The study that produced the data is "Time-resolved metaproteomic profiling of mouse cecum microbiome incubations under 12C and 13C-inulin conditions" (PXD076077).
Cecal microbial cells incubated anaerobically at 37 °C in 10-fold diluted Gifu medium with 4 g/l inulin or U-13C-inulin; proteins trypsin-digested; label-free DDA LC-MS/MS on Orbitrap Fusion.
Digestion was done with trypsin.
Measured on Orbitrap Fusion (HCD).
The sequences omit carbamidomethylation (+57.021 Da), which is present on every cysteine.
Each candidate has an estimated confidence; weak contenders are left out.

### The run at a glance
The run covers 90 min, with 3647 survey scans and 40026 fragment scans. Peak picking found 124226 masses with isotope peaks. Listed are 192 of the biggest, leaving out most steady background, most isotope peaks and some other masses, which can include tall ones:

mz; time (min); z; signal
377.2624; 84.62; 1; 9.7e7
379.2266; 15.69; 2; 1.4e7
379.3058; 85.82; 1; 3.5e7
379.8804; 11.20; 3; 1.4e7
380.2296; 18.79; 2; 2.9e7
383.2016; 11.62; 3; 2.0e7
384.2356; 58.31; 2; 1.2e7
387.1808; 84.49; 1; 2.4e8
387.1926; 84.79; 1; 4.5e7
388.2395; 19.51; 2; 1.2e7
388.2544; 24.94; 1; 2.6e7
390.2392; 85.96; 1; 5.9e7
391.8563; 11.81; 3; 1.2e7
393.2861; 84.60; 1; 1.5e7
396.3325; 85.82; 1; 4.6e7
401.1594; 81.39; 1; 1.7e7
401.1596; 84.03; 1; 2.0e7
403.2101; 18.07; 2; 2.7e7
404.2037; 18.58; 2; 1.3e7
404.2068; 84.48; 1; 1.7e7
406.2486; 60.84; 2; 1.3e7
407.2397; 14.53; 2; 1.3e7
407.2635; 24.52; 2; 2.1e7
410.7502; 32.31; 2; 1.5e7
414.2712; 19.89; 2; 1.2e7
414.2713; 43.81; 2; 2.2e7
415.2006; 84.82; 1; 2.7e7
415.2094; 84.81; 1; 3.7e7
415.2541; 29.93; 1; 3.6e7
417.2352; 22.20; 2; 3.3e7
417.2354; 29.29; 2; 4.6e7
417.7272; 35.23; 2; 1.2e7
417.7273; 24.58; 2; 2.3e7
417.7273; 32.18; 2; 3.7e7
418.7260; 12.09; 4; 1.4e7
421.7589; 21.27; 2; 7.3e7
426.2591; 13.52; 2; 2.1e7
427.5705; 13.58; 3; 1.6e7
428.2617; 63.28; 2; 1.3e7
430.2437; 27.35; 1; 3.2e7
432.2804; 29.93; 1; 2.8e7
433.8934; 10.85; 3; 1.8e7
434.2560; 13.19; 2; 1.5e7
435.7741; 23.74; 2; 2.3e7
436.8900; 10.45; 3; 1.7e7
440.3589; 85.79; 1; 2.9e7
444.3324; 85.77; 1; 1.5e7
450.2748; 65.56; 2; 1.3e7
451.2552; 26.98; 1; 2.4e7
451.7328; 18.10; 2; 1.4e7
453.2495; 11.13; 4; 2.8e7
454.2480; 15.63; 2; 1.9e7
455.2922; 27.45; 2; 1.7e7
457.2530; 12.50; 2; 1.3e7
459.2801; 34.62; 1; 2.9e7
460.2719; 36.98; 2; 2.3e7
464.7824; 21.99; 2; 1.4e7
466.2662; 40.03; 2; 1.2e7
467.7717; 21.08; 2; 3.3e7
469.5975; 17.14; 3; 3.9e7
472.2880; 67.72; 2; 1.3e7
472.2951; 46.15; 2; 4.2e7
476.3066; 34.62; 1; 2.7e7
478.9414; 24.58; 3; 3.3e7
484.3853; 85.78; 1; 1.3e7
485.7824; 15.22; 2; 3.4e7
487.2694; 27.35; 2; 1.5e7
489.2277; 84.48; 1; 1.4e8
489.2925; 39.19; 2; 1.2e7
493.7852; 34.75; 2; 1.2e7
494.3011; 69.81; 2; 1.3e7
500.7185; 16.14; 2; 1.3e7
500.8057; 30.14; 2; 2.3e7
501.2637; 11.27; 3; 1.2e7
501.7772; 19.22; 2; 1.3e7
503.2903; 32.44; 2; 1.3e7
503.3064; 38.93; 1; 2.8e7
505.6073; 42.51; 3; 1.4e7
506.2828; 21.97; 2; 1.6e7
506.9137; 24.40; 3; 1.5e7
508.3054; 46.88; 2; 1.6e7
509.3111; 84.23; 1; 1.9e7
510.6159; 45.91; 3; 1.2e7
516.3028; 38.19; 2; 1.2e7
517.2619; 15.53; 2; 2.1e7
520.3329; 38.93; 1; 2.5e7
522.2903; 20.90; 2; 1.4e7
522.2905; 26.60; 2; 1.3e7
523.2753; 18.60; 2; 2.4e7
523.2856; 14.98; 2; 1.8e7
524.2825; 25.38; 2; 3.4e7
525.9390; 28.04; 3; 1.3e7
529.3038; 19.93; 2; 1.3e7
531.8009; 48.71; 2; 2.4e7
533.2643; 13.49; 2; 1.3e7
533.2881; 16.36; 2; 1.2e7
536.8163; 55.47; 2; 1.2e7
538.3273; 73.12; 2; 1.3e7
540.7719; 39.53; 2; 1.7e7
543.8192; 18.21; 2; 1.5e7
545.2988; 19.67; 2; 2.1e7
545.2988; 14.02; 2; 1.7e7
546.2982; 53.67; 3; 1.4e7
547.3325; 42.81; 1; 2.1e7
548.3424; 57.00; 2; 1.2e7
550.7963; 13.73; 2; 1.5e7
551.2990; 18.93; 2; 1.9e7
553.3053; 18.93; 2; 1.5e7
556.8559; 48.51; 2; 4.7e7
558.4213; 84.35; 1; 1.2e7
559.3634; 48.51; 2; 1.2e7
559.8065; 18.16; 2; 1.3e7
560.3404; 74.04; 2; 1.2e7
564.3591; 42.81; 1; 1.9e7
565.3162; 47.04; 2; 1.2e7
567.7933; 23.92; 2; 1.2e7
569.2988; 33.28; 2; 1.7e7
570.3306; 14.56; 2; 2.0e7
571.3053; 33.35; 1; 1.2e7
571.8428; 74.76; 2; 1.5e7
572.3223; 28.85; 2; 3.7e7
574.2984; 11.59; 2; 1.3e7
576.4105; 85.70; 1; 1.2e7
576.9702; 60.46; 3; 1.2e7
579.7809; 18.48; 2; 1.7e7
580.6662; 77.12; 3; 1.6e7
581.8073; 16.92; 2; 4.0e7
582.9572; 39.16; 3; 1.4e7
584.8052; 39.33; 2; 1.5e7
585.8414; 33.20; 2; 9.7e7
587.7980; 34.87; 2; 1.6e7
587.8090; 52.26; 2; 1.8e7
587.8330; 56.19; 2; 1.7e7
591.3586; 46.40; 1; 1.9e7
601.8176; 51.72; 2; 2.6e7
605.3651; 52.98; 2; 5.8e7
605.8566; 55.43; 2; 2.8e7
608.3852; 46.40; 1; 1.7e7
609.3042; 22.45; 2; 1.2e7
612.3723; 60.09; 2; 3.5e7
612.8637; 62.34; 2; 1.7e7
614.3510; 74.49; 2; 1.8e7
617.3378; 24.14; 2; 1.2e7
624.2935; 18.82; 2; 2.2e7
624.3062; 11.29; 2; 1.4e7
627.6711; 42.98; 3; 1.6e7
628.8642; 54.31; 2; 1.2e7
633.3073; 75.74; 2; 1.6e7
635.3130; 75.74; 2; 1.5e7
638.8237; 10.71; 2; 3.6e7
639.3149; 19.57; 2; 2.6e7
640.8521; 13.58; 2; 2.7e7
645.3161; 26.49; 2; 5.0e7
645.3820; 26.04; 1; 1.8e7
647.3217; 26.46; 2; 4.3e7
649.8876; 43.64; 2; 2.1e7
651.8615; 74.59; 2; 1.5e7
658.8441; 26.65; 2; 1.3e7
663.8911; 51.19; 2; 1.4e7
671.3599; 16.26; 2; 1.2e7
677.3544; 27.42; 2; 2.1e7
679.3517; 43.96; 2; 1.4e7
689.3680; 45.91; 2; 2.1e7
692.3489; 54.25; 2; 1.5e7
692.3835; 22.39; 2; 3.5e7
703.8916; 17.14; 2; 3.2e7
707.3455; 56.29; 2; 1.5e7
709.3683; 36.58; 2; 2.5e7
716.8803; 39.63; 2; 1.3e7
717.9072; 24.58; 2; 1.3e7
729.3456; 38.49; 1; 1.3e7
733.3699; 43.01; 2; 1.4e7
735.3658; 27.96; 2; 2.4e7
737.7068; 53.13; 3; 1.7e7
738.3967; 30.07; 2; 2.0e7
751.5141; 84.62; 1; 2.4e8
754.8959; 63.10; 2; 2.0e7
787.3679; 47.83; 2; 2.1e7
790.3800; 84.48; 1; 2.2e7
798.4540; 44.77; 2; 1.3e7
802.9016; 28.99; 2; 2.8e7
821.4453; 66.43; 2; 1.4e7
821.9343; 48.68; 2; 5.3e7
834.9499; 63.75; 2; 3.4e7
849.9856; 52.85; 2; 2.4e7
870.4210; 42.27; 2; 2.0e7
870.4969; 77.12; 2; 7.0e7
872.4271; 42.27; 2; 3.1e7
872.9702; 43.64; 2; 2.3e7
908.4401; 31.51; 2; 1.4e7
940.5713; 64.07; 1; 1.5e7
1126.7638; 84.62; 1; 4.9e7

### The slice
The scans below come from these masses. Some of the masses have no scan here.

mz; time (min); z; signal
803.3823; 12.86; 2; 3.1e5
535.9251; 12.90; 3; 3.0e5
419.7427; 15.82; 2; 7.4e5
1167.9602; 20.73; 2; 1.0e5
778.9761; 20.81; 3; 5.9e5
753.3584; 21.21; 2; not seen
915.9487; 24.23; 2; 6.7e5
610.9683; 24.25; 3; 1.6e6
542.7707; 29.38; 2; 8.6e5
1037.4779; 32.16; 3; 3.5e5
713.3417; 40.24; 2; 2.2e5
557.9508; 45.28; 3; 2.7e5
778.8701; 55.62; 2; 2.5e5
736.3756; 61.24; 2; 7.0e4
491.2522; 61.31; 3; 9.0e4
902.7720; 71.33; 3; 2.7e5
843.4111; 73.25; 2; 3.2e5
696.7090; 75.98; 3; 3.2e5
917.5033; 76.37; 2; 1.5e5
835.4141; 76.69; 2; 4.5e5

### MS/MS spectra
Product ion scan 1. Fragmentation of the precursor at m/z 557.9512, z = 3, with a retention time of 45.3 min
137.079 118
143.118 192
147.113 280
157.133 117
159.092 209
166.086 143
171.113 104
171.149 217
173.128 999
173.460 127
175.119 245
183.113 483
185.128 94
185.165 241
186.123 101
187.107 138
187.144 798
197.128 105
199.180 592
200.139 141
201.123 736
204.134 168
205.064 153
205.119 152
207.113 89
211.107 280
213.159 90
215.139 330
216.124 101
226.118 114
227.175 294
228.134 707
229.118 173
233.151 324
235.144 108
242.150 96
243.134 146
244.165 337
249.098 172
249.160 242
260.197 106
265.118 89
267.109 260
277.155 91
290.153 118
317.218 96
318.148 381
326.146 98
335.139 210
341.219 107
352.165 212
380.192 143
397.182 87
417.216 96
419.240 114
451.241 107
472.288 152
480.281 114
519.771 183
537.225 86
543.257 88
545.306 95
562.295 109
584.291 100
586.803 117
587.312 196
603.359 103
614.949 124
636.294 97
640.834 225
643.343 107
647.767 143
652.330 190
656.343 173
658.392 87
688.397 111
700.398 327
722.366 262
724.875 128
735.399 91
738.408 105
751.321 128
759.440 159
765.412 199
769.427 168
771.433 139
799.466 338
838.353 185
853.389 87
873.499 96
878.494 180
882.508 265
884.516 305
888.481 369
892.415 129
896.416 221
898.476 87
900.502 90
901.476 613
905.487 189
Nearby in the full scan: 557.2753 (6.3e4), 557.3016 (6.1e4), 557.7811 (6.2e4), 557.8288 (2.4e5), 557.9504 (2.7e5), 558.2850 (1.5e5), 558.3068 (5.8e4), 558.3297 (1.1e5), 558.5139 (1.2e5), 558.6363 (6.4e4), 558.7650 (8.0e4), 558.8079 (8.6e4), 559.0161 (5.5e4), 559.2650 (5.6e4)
Peak identities:
m/z 147.113: y1
m/z 201.123: a2
m/z 211.107: b2-H2O
m/z 229.118: b2
m/z 244.165: y2
m/z 451.241: y8++
m/z 519.771: y9++
m/z 562.295: y5
m/z 584.291: y10++
m/z 640.834: y11++
m/z 722.366: y12++
m/z 901.476: y8
Rank 1: EVYLEHPELFGNPK (confidence 99%)

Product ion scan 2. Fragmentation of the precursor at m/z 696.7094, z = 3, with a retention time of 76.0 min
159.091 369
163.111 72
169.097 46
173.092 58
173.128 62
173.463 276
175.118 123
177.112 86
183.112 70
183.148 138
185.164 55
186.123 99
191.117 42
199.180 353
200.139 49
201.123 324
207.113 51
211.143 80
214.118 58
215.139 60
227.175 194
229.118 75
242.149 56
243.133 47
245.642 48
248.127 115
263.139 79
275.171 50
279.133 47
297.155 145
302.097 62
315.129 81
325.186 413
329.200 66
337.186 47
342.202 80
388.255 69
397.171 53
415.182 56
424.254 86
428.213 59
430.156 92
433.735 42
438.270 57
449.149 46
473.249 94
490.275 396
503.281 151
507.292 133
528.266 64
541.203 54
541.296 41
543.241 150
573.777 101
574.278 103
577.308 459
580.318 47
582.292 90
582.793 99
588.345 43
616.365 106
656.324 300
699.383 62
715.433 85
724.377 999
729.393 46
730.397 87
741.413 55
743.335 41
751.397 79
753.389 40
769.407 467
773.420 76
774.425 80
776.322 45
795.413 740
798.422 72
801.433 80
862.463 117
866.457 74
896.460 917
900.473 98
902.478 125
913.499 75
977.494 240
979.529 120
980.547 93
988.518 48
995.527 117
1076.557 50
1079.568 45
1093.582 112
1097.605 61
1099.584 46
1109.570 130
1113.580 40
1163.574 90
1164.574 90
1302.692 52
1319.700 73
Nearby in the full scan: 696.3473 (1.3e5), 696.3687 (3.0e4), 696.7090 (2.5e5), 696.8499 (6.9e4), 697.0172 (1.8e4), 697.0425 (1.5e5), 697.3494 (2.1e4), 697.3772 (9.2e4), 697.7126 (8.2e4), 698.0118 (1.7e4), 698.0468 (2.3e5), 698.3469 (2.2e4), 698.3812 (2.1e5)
Peak identities:
m/z 169.097: PA internal
m/z 173.092: TA internal
m/z 173.128: VT-CO internal
m/z 175.118: y1
m/z 183.112: VT-H2O internal
m/z 183.148: LP-CO internal
m/z 186.123: NV-CO internal
m/z 199.180: a2
m/z 201.123: VT internal
m/z 211.143: LP internal
m/z 214.118: NV internal
m/z 227.175: b2
m/z 229.118: LD internal
m/z 242.149: QL internal
m/z 245.642: y4++
m/z 302.097: DGE internal
m/z 315.129: GEQ internal
m/z 325.186: PIN internal
m/z 342.202: b3
m/z 415.182: LDGE internal
m/z 424.254: PINV internal
m/z 428.213: GEQL internal
m/z 430.156: DGEQ internal
m/z 438.270: LPIN internal
m/z 473.249: y4-NH3
m/z 490.275: y4
m/z 528.266: b5
m/z 577.308: y5
m/z 656.324: b6
m/z 724.377: y6
m/z 741.413: a7
m/z 751.397: b7-H2O
m/z 769.407: b7
m/z 795.413: y7
m/z 866.457: b8
m/z 896.460: y8
m/z 995.527: y9
m/z 1076.557: b10-NH3
m/z 1093.582: b10
m/z 1109.570: y10
m/z 1302.692: y12-NH3
m/z 1319.700: y12
Rank 1: ILDGEQLPINVTAFSPAFR (confidence 99%)

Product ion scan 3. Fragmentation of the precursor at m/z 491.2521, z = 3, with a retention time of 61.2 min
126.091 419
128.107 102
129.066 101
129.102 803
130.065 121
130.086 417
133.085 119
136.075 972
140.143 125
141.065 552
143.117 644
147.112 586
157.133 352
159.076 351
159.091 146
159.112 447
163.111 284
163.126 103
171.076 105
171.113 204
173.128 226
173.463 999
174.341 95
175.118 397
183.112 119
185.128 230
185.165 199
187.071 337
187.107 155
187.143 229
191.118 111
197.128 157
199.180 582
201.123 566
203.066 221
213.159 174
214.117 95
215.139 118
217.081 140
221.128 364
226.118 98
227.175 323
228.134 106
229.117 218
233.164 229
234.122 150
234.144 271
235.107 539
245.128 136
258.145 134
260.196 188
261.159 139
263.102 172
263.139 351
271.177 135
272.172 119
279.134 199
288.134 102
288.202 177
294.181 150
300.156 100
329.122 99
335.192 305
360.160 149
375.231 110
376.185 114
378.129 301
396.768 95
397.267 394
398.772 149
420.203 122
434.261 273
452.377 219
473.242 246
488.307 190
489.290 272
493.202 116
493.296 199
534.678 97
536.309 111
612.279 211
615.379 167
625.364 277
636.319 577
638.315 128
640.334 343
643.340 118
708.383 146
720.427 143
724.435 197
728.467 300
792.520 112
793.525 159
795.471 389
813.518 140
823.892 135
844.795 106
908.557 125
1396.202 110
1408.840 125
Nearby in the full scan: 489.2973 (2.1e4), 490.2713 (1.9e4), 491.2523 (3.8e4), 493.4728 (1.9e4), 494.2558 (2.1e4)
Peak identities:
m/z 129.102: y1-H2O
m/z 130.086: y1-NH3
m/z 147.112: y1
m/z 159.076: a2
m/z 187.071: b2
m/z 187.143: y3++
m/z 260.196: y2
m/z 488.307: y4
m/z 625.364: y5
m/z 643.340: y11++
m/z 724.435: y6
m/z 795.471: y7
m/z 908.557: y8
Rank 1: ADDFDLAVHDLIK (confidence 90%)

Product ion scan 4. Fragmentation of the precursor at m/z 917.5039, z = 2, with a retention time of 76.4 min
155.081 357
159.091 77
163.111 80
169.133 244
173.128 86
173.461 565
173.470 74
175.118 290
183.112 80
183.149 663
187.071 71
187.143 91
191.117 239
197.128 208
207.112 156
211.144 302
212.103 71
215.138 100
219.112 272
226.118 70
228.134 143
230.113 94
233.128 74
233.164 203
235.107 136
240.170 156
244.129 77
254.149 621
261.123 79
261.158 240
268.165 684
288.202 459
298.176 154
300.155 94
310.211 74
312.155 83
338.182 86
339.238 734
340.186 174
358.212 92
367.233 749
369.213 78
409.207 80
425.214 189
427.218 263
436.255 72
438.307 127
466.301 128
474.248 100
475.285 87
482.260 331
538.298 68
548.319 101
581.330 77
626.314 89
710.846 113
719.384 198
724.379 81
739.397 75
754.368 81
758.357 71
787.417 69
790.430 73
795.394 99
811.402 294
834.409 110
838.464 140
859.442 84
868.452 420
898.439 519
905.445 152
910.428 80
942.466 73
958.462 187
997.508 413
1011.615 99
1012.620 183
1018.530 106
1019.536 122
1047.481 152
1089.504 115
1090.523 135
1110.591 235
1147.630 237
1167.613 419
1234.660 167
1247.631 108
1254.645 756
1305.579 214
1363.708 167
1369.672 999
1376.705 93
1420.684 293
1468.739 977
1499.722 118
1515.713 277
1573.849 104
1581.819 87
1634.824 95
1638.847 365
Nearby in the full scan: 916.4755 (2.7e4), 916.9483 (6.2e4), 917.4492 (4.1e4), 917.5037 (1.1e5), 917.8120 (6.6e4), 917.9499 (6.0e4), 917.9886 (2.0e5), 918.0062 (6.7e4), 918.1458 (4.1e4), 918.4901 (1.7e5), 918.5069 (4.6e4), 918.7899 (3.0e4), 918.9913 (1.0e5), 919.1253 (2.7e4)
Peak identities:
m/z 233.164: a2
m/z 244.129: y2-NH3
m/z 261.158: b2
m/z 358.212: b3
m/z 475.285: y4
m/z 787.417: y14++
m/z 790.430: y7
m/z 1147.630: y10
m/z 1234.660: y11
m/z 1363.708: y12
m/z 1573.849: b14
Rank 1: IFPIESPFIDSITINK (confidence 90%)

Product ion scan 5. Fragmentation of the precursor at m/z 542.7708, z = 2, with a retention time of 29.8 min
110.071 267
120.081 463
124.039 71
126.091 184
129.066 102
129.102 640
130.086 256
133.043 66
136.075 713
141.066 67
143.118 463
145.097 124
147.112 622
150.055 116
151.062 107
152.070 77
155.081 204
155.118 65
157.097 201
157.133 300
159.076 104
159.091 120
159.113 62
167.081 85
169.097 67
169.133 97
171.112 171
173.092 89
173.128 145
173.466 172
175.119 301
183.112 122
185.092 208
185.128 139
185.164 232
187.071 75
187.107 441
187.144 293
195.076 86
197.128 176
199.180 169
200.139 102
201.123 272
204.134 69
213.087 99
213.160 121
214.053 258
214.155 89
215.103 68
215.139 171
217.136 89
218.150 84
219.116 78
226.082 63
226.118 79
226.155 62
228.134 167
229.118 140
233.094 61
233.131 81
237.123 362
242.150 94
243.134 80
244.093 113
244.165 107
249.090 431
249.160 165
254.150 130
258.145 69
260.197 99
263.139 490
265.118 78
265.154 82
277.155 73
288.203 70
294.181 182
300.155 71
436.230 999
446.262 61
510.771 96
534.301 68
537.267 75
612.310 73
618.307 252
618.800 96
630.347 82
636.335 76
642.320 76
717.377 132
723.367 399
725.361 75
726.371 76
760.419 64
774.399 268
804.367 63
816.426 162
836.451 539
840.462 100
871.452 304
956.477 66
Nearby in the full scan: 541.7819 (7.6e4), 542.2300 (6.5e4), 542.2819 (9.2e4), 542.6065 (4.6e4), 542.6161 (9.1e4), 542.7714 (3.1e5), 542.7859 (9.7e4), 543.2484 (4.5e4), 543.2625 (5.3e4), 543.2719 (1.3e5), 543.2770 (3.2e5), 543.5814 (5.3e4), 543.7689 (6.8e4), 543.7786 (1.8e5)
Peak identities:
m/z 120.081: F immonium
m/z 129.102: y1-H2O
m/z 130.086: y1-NH3
m/z 147.112: y1
m/z 185.092: b2-CH4SO
m/z 249.090: b2
m/z 277.155: y2-NH3
m/z 294.181: y2
m/z 510.771: parent-CH4SO++
m/z 537.267: y4
m/z 636.335: y5
m/z 723.367: y6
m/z 836.451: y7
Rank 1: TM[+15.9949]ISVNEFK (confidence 99%)
Probably mixed in: DVPGVGDDALK/2 at m/z 543.28, with b2 215.103, y2 260.197, y4 446.262, y6 618.307, y7 717.377, y8 774.399, y9 871.452

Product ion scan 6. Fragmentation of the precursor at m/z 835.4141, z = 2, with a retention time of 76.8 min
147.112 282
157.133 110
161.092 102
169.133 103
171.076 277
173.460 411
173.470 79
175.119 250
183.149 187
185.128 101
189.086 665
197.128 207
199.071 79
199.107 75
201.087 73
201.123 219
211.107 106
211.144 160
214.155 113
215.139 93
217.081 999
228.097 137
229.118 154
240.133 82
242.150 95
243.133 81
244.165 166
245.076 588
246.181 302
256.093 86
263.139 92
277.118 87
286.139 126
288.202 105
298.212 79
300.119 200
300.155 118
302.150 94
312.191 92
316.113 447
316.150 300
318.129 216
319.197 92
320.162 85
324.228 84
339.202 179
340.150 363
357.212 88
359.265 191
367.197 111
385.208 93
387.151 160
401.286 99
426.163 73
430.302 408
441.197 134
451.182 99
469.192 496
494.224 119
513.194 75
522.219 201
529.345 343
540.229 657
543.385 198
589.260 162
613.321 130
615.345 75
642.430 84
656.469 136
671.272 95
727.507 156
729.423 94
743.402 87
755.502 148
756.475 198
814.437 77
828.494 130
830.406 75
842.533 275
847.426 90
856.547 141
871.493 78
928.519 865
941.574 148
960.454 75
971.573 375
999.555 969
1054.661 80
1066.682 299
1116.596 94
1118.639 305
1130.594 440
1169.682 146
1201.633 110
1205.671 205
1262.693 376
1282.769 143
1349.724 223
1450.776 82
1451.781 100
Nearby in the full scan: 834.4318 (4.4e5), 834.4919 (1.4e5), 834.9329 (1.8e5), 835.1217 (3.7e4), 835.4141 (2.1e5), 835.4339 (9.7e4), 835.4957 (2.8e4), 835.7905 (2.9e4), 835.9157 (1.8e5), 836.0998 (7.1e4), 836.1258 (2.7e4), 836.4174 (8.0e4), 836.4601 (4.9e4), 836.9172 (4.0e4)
Peak identities:
m/z 175.119: y1
m/z 197.128: a2
m/z 242.150: IGA internal
m/z 288.202: y2
m/z 298.212: ALL internal
m/z 316.113: DEA internal
m/z 340.150: b3
m/z 401.286: y3
m/z 441.197: a4
m/z 451.182: b4-H2O
m/z 469.192: b4
m/z 522.219: b5-H2O
m/z 529.345: y5
m/z 540.229: b5
m/z 642.430: y6
m/z 671.272: b6
m/z 756.475: y7
m/z 871.493: y8
m/z 928.519: y9
m/z 999.555: y10
m/z 1130.594: y11
m/z 1201.633: y12
Rank 1: [-17.0265]-QLDEAMAGDNIGALLR (confidence 99%)
Probably mixed in: SETSGSFEDALLAIVK/2 at m/z 833.93, with y1 147.112, b2 217.081, y2 246.181, b3 318.129, y3 359.265, y4 430.302, y5 543.385, y6 656.469, y7 727.507, y8 842.533, y9 971.573, y10 1118.639, y11 1205.671, y12 1262.693, y13 1349.724, y14 1450.776

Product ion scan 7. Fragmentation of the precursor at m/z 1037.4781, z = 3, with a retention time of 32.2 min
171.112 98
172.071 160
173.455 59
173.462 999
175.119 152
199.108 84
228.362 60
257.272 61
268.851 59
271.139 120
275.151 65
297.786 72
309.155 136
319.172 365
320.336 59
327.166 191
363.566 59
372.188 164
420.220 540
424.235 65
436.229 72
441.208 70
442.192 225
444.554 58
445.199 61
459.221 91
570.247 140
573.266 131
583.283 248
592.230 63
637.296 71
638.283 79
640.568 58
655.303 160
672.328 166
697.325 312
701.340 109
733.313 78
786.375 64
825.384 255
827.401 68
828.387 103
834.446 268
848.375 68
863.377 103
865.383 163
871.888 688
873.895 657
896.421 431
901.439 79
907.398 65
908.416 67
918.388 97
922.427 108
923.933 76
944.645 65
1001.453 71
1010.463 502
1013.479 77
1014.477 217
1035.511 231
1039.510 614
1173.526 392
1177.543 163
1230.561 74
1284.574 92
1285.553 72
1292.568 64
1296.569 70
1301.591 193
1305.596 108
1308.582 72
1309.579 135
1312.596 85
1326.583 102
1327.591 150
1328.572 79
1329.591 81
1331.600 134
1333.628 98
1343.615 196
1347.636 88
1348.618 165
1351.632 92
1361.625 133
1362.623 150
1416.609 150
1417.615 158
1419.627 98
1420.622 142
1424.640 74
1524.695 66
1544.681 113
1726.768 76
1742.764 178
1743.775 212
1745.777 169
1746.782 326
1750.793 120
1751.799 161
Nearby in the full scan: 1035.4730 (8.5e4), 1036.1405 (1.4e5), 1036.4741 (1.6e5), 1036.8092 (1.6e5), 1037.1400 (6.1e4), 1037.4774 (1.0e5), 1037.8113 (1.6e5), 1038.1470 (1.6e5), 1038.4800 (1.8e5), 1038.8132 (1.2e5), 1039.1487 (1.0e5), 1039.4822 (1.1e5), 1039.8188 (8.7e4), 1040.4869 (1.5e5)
Peak identities:
m/z 901.439: b8-H2O
m/z 1177.543: y10
m/z 1305.596: y11
m/z 1362.623: y12
m/z 1746.782: b15
Rank 1: LDAPM[+15.9949]VYLSTDYVFDGQGTTPWEPDFK at M+2 (confidence 60%)

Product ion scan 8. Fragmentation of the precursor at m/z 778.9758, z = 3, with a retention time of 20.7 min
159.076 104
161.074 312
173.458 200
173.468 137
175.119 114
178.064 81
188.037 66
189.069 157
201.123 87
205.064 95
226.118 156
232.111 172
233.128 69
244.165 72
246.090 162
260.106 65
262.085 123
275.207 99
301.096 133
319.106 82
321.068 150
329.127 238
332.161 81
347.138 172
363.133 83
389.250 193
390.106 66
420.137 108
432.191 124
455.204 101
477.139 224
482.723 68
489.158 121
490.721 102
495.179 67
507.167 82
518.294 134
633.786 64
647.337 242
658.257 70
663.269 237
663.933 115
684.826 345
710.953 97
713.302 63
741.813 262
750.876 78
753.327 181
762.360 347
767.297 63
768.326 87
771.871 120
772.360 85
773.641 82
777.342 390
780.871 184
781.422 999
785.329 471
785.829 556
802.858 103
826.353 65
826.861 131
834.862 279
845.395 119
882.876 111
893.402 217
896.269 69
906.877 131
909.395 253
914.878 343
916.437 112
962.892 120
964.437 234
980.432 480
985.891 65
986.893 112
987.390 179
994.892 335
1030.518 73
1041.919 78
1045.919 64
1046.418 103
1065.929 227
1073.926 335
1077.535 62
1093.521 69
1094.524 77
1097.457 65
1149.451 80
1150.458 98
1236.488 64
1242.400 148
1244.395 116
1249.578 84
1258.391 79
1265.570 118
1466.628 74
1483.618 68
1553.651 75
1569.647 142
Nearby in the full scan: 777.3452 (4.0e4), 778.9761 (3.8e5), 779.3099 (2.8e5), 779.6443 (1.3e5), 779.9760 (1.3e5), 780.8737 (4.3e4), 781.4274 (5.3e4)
Peak identities:
m/z 161.074: a2
m/z 189.069: b2
m/z 246.090: b3
m/z 275.207: y2
m/z 301.096: GTC-H2O internal
m/z 319.106: GTC internal
m/z 329.127: b4-H2O
m/z 332.161: IAM[+15.9949] internal
m/z 347.138: b4
m/z 389.250: y3
m/z 390.106: GCGD internal
m/z 420.137: CCV internal
m/z 455.204: y7++
m/z 489.158: b5-H2O
m/z 490.721: y8++
m/z 507.167: b5
m/z 518.294: y4
m/z 647.337: y5
m/z 713.302: y12++
m/z 741.813: y13++
m/z 753.327: y14-CH4SO++
m/z 762.360: y6
m/z 785.329: y14++
m/z 785.829: y14++ isotope
m/z 802.858: y15-CH4SO++
m/z 826.353: y15-NH3++
m/z 834.862: y15++
m/z 845.395: y7-CH4SO
m/z 882.876: y16-CH4SO++
m/z 909.395: y7
m/z 914.878: y16++
m/z 916.437: y8-CH4SO
m/z 962.892: y17-CH4SO++
m/z 980.432: y8
m/z 985.891: y17-H2O++
m/z 994.892: y17++
m/z 1073.926: y19++
m/z 1093.521: y9
m/z 1094.524: y9 isotope
m/z 1242.400: b12
m/z 1265.570: y11
m/z 1569.647: y14
Rank 1: GMGTCCVSGCGDIAM[+15.9949]DEENKK (confidence 99%)

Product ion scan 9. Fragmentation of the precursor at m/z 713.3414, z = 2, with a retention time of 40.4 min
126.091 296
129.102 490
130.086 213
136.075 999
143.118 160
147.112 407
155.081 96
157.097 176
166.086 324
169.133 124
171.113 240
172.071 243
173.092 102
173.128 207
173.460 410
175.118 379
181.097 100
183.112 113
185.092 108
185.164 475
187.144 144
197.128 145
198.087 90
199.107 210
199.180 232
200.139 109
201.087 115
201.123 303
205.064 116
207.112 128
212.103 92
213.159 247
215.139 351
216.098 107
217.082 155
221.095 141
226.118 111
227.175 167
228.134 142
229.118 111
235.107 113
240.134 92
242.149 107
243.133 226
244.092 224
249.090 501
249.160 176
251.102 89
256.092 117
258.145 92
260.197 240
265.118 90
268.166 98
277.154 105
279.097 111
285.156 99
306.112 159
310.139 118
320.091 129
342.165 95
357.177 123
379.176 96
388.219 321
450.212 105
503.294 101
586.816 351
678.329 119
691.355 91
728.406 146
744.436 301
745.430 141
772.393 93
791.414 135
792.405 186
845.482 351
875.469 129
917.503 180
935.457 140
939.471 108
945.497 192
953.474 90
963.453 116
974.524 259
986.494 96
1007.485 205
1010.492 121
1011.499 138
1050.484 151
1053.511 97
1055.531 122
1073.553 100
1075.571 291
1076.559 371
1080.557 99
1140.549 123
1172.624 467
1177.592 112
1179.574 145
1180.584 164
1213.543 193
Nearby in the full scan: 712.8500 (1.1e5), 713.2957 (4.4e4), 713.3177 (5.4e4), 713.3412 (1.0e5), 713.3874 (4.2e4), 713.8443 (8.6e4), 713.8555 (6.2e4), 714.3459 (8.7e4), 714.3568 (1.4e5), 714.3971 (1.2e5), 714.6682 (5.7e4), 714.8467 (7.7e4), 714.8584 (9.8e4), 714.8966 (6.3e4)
Peak identities:
m/z 129.102: y1-H2O
m/z 130.086: y1-NH3
m/z 147.112: y1
m/z 185.092: b2-CH4SO
m/z 221.095: a2
m/z 249.090: b2
m/z 260.197: y2
m/z 306.112: b3
m/z 678.329: y6
m/z 791.414: y7
m/z 1007.485: y9
m/z 1177.592: y11
Rank 1: M[+15.9949]TGLSELSTDDLK (confidence 90%)
Probably mixed in: GNISNFTQLAGM[+15.9949]R/2 at m/z 712.85, with b2 172.071, y1 175.118, b3 285.156, y3 379.176, y4 450.212, y6 691.355, y7 792.405, y8 939.471, y9 1053.511, y10 1140.549

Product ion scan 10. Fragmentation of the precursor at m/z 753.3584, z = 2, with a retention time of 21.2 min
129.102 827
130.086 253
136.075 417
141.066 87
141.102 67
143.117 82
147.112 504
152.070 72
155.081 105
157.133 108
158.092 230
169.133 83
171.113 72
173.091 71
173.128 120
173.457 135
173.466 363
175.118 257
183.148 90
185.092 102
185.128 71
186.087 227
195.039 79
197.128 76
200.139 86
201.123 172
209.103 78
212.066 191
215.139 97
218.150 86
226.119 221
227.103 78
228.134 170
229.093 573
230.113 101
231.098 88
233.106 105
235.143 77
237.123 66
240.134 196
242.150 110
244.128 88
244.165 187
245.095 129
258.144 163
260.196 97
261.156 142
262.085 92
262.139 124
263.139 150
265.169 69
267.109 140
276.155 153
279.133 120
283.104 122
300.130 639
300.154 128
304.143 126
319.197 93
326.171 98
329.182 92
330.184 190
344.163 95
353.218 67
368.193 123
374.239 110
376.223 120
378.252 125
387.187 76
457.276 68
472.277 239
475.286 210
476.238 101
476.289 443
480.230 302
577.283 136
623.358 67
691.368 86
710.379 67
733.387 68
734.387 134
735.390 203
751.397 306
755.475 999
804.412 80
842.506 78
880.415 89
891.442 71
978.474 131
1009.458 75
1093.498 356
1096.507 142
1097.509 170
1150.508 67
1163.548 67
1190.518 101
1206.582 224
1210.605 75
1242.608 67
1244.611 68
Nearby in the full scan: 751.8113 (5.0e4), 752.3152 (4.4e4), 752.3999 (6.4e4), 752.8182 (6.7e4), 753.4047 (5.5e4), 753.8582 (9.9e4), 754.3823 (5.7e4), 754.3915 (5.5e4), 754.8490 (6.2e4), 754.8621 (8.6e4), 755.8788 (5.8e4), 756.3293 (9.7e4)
Peak identities:
m/z 129.102: y1-H2O
m/z 130.086: y1-NH3
m/z 147.112: y1
m/z 212.066: b2-NH3
m/z 229.093: b2
m/z 258.144: y2-H2O
m/z 276.155: y2
m/z 283.104: b3-NH3
m/z 300.130: b3
m/z 300.154: AID internal
m/z 329.182: NLT internal
m/z 387.187: y3-H2O
m/z 476.238: y4
m/z 577.283: y5
m/z 804.412: y7
m/z 891.442: y8
m/z 978.474: y9
m/z 1093.498: y10
m/z 1206.582: y11
Rank 1: NNAIDSSNLTAEEK (confidence 99%)

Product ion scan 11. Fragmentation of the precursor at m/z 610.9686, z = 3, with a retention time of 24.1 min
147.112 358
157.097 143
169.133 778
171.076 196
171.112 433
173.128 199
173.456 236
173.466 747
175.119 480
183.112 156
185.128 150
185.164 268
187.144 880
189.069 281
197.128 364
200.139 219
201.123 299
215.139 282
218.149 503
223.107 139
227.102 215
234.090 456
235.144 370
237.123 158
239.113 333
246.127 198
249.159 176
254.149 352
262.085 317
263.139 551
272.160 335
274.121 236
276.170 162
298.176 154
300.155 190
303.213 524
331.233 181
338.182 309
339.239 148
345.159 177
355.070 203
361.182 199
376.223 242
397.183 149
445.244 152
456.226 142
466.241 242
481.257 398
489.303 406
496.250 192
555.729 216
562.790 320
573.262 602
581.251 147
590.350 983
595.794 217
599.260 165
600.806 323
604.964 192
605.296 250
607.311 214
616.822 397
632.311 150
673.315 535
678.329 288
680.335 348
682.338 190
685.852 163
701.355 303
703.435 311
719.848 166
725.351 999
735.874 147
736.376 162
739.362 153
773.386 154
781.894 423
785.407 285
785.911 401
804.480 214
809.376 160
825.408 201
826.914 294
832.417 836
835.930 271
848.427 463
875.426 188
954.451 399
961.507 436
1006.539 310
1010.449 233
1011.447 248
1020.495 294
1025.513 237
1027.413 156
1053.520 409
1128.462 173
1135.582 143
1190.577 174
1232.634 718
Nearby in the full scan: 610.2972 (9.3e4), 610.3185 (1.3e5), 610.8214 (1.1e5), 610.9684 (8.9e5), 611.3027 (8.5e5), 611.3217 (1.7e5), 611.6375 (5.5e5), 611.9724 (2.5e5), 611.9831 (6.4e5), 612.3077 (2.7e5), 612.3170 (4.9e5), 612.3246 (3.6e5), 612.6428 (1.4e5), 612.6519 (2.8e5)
Peak identities:
m/z 147.112: y1
m/z 200.139: y2-H2O
m/z 201.123: y2-NH3
m/z 218.149: y2
m/z 234.090: a2
m/z 254.149: LTG-H2O internal
m/z 262.085: b2
m/z 272.160: LTG internal
m/z 331.233: y3
m/z 338.182: VTH internal
m/z 489.303: y5
m/z 555.729: b10-H2O++
m/z 581.251: b5-H2O
m/z 590.350: y6
m/z 599.260: b5
m/z 604.964: parent-H2O+++
m/z 605.296: parent-NH3+++
m/z 616.822: y12++
m/z 703.435: y7
m/z 735.874: y14++
m/z 736.376: y14++ isotope
m/z 785.407: y15++
m/z 785.911: y15++ isotope
m/z 804.480: y8
m/z 835.930: y16++
m/z 1006.539: y10
m/z 1027.413: b9
m/z 1128.462: b10
m/z 1135.582: y11
m/z 1232.634: y12
Rank 1: CTVTHPESDTLTGTIAK (confidence 99%)

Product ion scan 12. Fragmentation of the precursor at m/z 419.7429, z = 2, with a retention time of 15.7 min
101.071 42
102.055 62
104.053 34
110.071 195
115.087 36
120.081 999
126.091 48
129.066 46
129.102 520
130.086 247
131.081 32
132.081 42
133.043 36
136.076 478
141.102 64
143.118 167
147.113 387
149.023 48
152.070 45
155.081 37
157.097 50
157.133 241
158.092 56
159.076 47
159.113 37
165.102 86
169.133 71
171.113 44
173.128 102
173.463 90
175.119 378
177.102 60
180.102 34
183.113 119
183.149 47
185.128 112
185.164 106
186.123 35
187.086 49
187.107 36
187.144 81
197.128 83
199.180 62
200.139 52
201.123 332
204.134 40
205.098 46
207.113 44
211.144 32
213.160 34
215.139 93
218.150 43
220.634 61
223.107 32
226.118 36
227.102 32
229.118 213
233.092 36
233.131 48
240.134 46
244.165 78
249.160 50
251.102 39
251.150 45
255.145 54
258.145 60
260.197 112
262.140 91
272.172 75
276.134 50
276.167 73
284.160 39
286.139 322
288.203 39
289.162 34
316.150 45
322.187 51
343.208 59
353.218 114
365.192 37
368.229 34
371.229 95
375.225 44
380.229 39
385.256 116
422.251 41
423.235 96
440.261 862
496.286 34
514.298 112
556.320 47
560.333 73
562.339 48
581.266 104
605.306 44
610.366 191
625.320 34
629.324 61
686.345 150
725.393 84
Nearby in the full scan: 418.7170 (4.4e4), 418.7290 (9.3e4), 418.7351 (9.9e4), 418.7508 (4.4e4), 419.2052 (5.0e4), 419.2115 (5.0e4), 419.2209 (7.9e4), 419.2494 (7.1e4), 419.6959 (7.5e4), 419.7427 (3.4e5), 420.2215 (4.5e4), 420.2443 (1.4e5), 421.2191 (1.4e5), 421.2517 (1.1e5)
Peak identities:
m/z 158.092: y1-NH3
m/z 175.119: y1
m/z 201.123: a2
m/z 220.634: y4++
m/z 229.118: b2
m/z 258.145: a3
m/z 286.139: b3
m/z 343.208: y3
m/z 422.251: y4-H2O
m/z 423.235: y4-NH3
m/z 440.261: y4
m/z 610.366: y6
m/z 725.393: y7
Rank 1: LDGIPPAR (confidence 95%)

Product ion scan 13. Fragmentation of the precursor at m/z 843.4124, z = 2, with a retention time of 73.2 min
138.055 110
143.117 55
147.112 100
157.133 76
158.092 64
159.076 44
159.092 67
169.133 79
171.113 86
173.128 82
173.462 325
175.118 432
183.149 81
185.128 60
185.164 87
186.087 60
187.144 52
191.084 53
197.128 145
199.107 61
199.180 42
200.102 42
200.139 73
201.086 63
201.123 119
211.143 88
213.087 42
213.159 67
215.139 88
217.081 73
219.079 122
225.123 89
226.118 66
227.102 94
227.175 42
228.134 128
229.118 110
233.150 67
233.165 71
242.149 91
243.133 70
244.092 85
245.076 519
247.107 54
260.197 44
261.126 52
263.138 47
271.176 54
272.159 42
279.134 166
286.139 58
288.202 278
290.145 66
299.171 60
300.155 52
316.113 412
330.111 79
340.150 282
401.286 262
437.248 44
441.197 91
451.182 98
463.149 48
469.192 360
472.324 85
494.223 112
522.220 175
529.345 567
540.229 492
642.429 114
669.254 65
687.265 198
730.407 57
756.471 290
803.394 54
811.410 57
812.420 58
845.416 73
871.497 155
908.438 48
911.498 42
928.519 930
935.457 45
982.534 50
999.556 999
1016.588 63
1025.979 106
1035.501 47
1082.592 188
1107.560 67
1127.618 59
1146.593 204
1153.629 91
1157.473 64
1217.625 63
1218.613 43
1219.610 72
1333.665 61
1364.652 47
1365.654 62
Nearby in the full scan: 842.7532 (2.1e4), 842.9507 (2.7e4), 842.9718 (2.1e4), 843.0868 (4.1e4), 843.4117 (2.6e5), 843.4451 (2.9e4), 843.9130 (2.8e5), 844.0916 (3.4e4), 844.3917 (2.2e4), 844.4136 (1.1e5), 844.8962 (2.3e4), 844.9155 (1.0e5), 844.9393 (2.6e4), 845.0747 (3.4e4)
Against scan 6, this peptide measures about 16.00 Da heavier. Shared peaks include that scan's y2, y3, y5, y6, y7, y8, y9 and y10. Shifted by that mass: that scan's b6 to 687.265, y11 to 1146.593, y12 to 1217.625.
Peak identities:
m/z 143.117: IG-CO internal
m/z 157.133: AL-CO internal
m/z 158.092: y1-NH3
m/z 171.113: IG internal
m/z 175.118: y1
m/z 185.128: AL internal
m/z 191.084: AM[+15.9949]-CO internal
m/z 197.128: a2
m/z 199.180: LL-CO internal
m/z 200.139: NI-CO internal
m/z 201.086: EA internal
m/z 201.123: LD-CO internal
m/z 217.081: DE-CO internal
m/z 219.079: AM[+15.9949] internal
m/z 225.123: b2
m/z 227.175: LL internal
m/z 228.134: NI internal
m/z 229.118: LD internal
m/z 242.149: IGA internal
m/z 244.092: AGD internal
m/z 245.076: DE internal
m/z 271.176: y2-NH3
m/z 288.202: y2
m/z 316.113: DEA internal
m/z 340.150: b3
m/z 401.286: y3
m/z 441.197: a4
m/z 451.182: b4-H2O
m/z 463.149: DEAM[+15.9949] internal
m/z 469.192: b4
m/z 472.324: y4
m/z 522.220: b5-H2O
m/z 529.345: y5
m/z 540.229: b5
m/z 642.429: y6
m/z 669.254: b6-H2O
m/z 687.265: b6
m/z 756.471: y7
m/z 811.410: parent-CH4SO++
m/z 871.497: y8
m/z 911.498: y9-NH3
m/z 928.519: y9
m/z 982.534: y10-NH3
m/z 999.556: y10
m/z 1082.592: y11-CH4SO
m/z 1146.593: y11
m/z 1153.629: y12-CH4SO
m/z 1157.473: b11
m/z 1217.625: y12
Rank 1: [-17.0265]-QLDEAM[+15.9949]AGDNIGALLR (confidence 99%)

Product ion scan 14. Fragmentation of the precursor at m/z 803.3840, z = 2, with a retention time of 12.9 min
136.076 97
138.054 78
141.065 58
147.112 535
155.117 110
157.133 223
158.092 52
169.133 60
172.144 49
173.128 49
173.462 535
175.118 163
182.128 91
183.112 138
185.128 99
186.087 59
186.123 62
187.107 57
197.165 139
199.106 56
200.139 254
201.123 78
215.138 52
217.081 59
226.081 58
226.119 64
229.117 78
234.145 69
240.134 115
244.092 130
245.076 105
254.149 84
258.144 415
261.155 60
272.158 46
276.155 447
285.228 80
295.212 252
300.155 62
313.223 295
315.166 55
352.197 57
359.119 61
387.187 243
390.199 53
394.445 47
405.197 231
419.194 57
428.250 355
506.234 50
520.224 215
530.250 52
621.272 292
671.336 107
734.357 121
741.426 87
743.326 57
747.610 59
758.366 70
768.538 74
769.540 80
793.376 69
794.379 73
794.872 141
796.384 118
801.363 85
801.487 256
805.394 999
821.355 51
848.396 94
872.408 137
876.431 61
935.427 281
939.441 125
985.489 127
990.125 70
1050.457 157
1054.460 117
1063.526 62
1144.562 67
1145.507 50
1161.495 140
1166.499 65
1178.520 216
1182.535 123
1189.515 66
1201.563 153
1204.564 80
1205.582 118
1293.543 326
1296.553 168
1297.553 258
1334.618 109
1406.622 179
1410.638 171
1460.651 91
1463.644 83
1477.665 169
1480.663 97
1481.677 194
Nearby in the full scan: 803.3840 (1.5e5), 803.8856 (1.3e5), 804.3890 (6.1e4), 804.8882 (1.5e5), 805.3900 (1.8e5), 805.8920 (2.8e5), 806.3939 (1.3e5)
Peak identities:
m/z 147.112: y1
m/z 157.133: AI-CO internal
m/z 172.144: a2
m/z 182.128: b2-H2O
m/z 183.112: b2-NH3
m/z 185.128: AI internal
m/z 200.139: b2
m/z 201.123: ID-CO internal
m/z 215.138: LT internal
m/z 217.081: TD internal
m/z 229.117: ID internal
m/z 244.092: DQ internal
m/z 245.076: DE internal
m/z 258.144: y2-H2O
m/z 276.155: y2
m/z 285.228: a3
m/z 295.212: b3-H2O
m/z 300.155: AID internal
m/z 313.223: b3
m/z 315.166: SNL internal
m/z 359.119: DQD internal
m/z 387.187: y3-H2O
m/z 405.197: y3
m/z 428.250: b4
m/z 520.224: y4
m/z 621.272: y5
m/z 671.336: b6
m/z 734.357: y6
m/z 758.366: b7
m/z 794.379: parent-H2O++
m/z 794.872: parent-NH3++
m/z 848.396: y7
m/z 872.408: b8
m/z 935.427: y8
m/z 985.489: b9
m/z 1050.457: y9
m/z 1161.495: y10-NH3
m/z 1178.520: y10
m/z 1201.563: b11
m/z 1293.543: y11
m/z 1406.622: y12
m/z 1477.665: y13
Rank 1: KAIDQDSNLTDEEK (confidence 99%)

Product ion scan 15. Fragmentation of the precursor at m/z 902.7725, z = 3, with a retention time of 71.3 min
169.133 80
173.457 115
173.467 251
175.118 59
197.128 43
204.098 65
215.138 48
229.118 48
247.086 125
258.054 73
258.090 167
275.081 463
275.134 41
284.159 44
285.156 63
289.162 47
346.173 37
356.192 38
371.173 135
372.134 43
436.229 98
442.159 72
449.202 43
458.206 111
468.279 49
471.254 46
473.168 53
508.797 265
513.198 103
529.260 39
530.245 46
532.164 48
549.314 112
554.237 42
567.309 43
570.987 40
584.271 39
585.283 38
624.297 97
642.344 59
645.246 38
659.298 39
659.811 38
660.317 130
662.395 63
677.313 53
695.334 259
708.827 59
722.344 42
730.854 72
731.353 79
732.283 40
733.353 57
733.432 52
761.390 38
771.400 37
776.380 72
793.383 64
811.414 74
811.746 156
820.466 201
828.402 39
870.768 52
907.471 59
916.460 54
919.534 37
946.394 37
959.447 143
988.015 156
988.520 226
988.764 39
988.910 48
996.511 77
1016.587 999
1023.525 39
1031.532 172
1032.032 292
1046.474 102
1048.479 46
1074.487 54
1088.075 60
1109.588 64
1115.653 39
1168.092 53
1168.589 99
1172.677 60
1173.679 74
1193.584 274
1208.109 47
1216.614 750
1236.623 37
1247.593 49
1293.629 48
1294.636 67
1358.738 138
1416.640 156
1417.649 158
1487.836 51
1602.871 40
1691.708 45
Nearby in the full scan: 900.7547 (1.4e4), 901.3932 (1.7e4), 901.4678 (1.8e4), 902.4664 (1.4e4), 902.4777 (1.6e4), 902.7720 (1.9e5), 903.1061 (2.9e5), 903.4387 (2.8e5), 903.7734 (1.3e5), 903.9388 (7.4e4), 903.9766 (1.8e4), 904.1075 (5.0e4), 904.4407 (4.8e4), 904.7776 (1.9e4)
Peak identities:
m/z 169.133: VP-CO internal
m/z 175.118: y1
m/z 197.128: VP internal
m/z 247.086: a2
m/z 258.054: b2-NH3
m/z 258.090: CP internal
m/z 275.081: b2
m/z 284.159: PVS internal
m/z 289.162: y3
m/z 371.173: PCI internal
m/z 372.134: b3
m/z 436.229: y4
m/z 458.206: PCIS internal
m/z 468.279: PVSAI internal
m/z 508.797: y10++
m/z 532.164: b4
m/z 549.314: y5
m/z 645.246: b5
m/z 662.395: y6
m/z 732.283: b6
m/z 733.432: y7
m/z 811.414: y23+++
m/z 811.746: y23+++ isotope
m/z 820.466: y8
m/z 919.534: y9
m/z 988.015: y19++
m/z 988.520: y19++ isotope
m/z 1016.587: y10
m/z 1031.532: y20++
m/z 1032.032: y20++ isotope
m/z 1088.075: y21++
m/z 1115.653: y11
m/z 1168.092: y22++
m/z 1168.589: y22++ isotope
m/z 1172.677: y12
m/z 1173.679: y12 isotope
m/z 1208.109: y23-NH3++
m/z 1216.614: y23++
m/z 1358.738: y14
Rank 1: NCPCISPEFDKGEGVPVSAIIFGGR (confidence 99%)

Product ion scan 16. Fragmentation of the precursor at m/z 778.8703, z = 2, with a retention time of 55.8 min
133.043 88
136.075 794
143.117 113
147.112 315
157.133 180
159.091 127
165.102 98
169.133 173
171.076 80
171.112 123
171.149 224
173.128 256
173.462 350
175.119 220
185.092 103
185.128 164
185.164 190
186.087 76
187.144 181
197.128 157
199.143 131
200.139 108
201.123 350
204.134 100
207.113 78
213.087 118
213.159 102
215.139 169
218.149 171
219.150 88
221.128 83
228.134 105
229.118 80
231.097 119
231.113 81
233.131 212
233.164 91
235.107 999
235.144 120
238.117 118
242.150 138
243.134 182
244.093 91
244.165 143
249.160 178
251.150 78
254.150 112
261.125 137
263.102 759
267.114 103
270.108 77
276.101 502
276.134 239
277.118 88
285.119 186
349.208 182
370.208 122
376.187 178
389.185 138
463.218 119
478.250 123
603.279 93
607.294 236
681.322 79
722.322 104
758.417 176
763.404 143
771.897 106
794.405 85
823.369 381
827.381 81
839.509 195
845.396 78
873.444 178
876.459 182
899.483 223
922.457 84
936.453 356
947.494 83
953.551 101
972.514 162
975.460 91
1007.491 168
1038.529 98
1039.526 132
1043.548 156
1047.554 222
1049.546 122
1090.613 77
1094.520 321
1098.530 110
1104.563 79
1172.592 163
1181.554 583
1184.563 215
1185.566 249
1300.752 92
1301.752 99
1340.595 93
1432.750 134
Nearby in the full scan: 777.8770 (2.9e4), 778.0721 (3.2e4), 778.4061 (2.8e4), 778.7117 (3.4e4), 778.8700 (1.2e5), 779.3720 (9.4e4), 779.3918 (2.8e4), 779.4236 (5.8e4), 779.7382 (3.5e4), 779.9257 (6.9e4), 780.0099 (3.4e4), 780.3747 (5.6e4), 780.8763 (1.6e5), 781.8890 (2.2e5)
Peak identities:
m/z 147.112: y1
m/z 235.107: a2
m/z 263.102: b2
m/z 349.208: y3
m/z 376.187: b3
m/z 463.218: b4
m/z 478.250: y4
m/z 603.279: b6-H2O
m/z 607.294: y5
m/z 722.322: y6
m/z 823.369: y7
m/z 936.453: y8
m/z 1007.491: y9
m/z 1094.520: y10
m/z 1181.554: y11
Rank 1: DFISSAITDEETTK (confidence 99%)

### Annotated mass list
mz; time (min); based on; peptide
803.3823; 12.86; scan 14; KAIDQDSNLTDEEK
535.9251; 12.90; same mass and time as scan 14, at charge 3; KAIDQDSNLTDEEK
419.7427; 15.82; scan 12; LDGIPPAR
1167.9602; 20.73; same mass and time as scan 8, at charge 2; GMGTCCVSGCGDIAM[+15.9949]DEENKK
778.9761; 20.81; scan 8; GMGTCCVSGCGDIAM[+15.9949]DEENKK
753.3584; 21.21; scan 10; NNAIDSSNLTAEEK
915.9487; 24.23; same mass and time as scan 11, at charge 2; CTVTHPESDTLTGTIAK
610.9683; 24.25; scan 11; CTVTHPESDTLTGTIAK
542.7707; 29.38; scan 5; TM[+15.9949]ISVNEFK
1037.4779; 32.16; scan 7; LDAPM[+15.9949]VYLSTDYVFDGQGTTPWEPDFK at M+2 (uncertain)
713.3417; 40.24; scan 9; M[+15.9949]TGLSELSTDDLK
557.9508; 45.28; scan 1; EVYLEHPELFGNPK
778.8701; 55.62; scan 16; DFISSAITDEETTK
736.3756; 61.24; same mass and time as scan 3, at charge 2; ADDFDLAVHDLIK
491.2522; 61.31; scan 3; ADDFDLAVHDLIK
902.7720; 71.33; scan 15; NCPCISPEFDKGEGVPVSAIIFGGR
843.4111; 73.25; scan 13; [-17.0265]-QLDEAM[+15.9949]AGDNIGALLR
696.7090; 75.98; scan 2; ILDGEQLPINVTAFSPAFR
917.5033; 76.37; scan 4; IFPIESPFIDSITINK
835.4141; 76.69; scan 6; [-17.0265]-QLDEAMAGDNIGALLR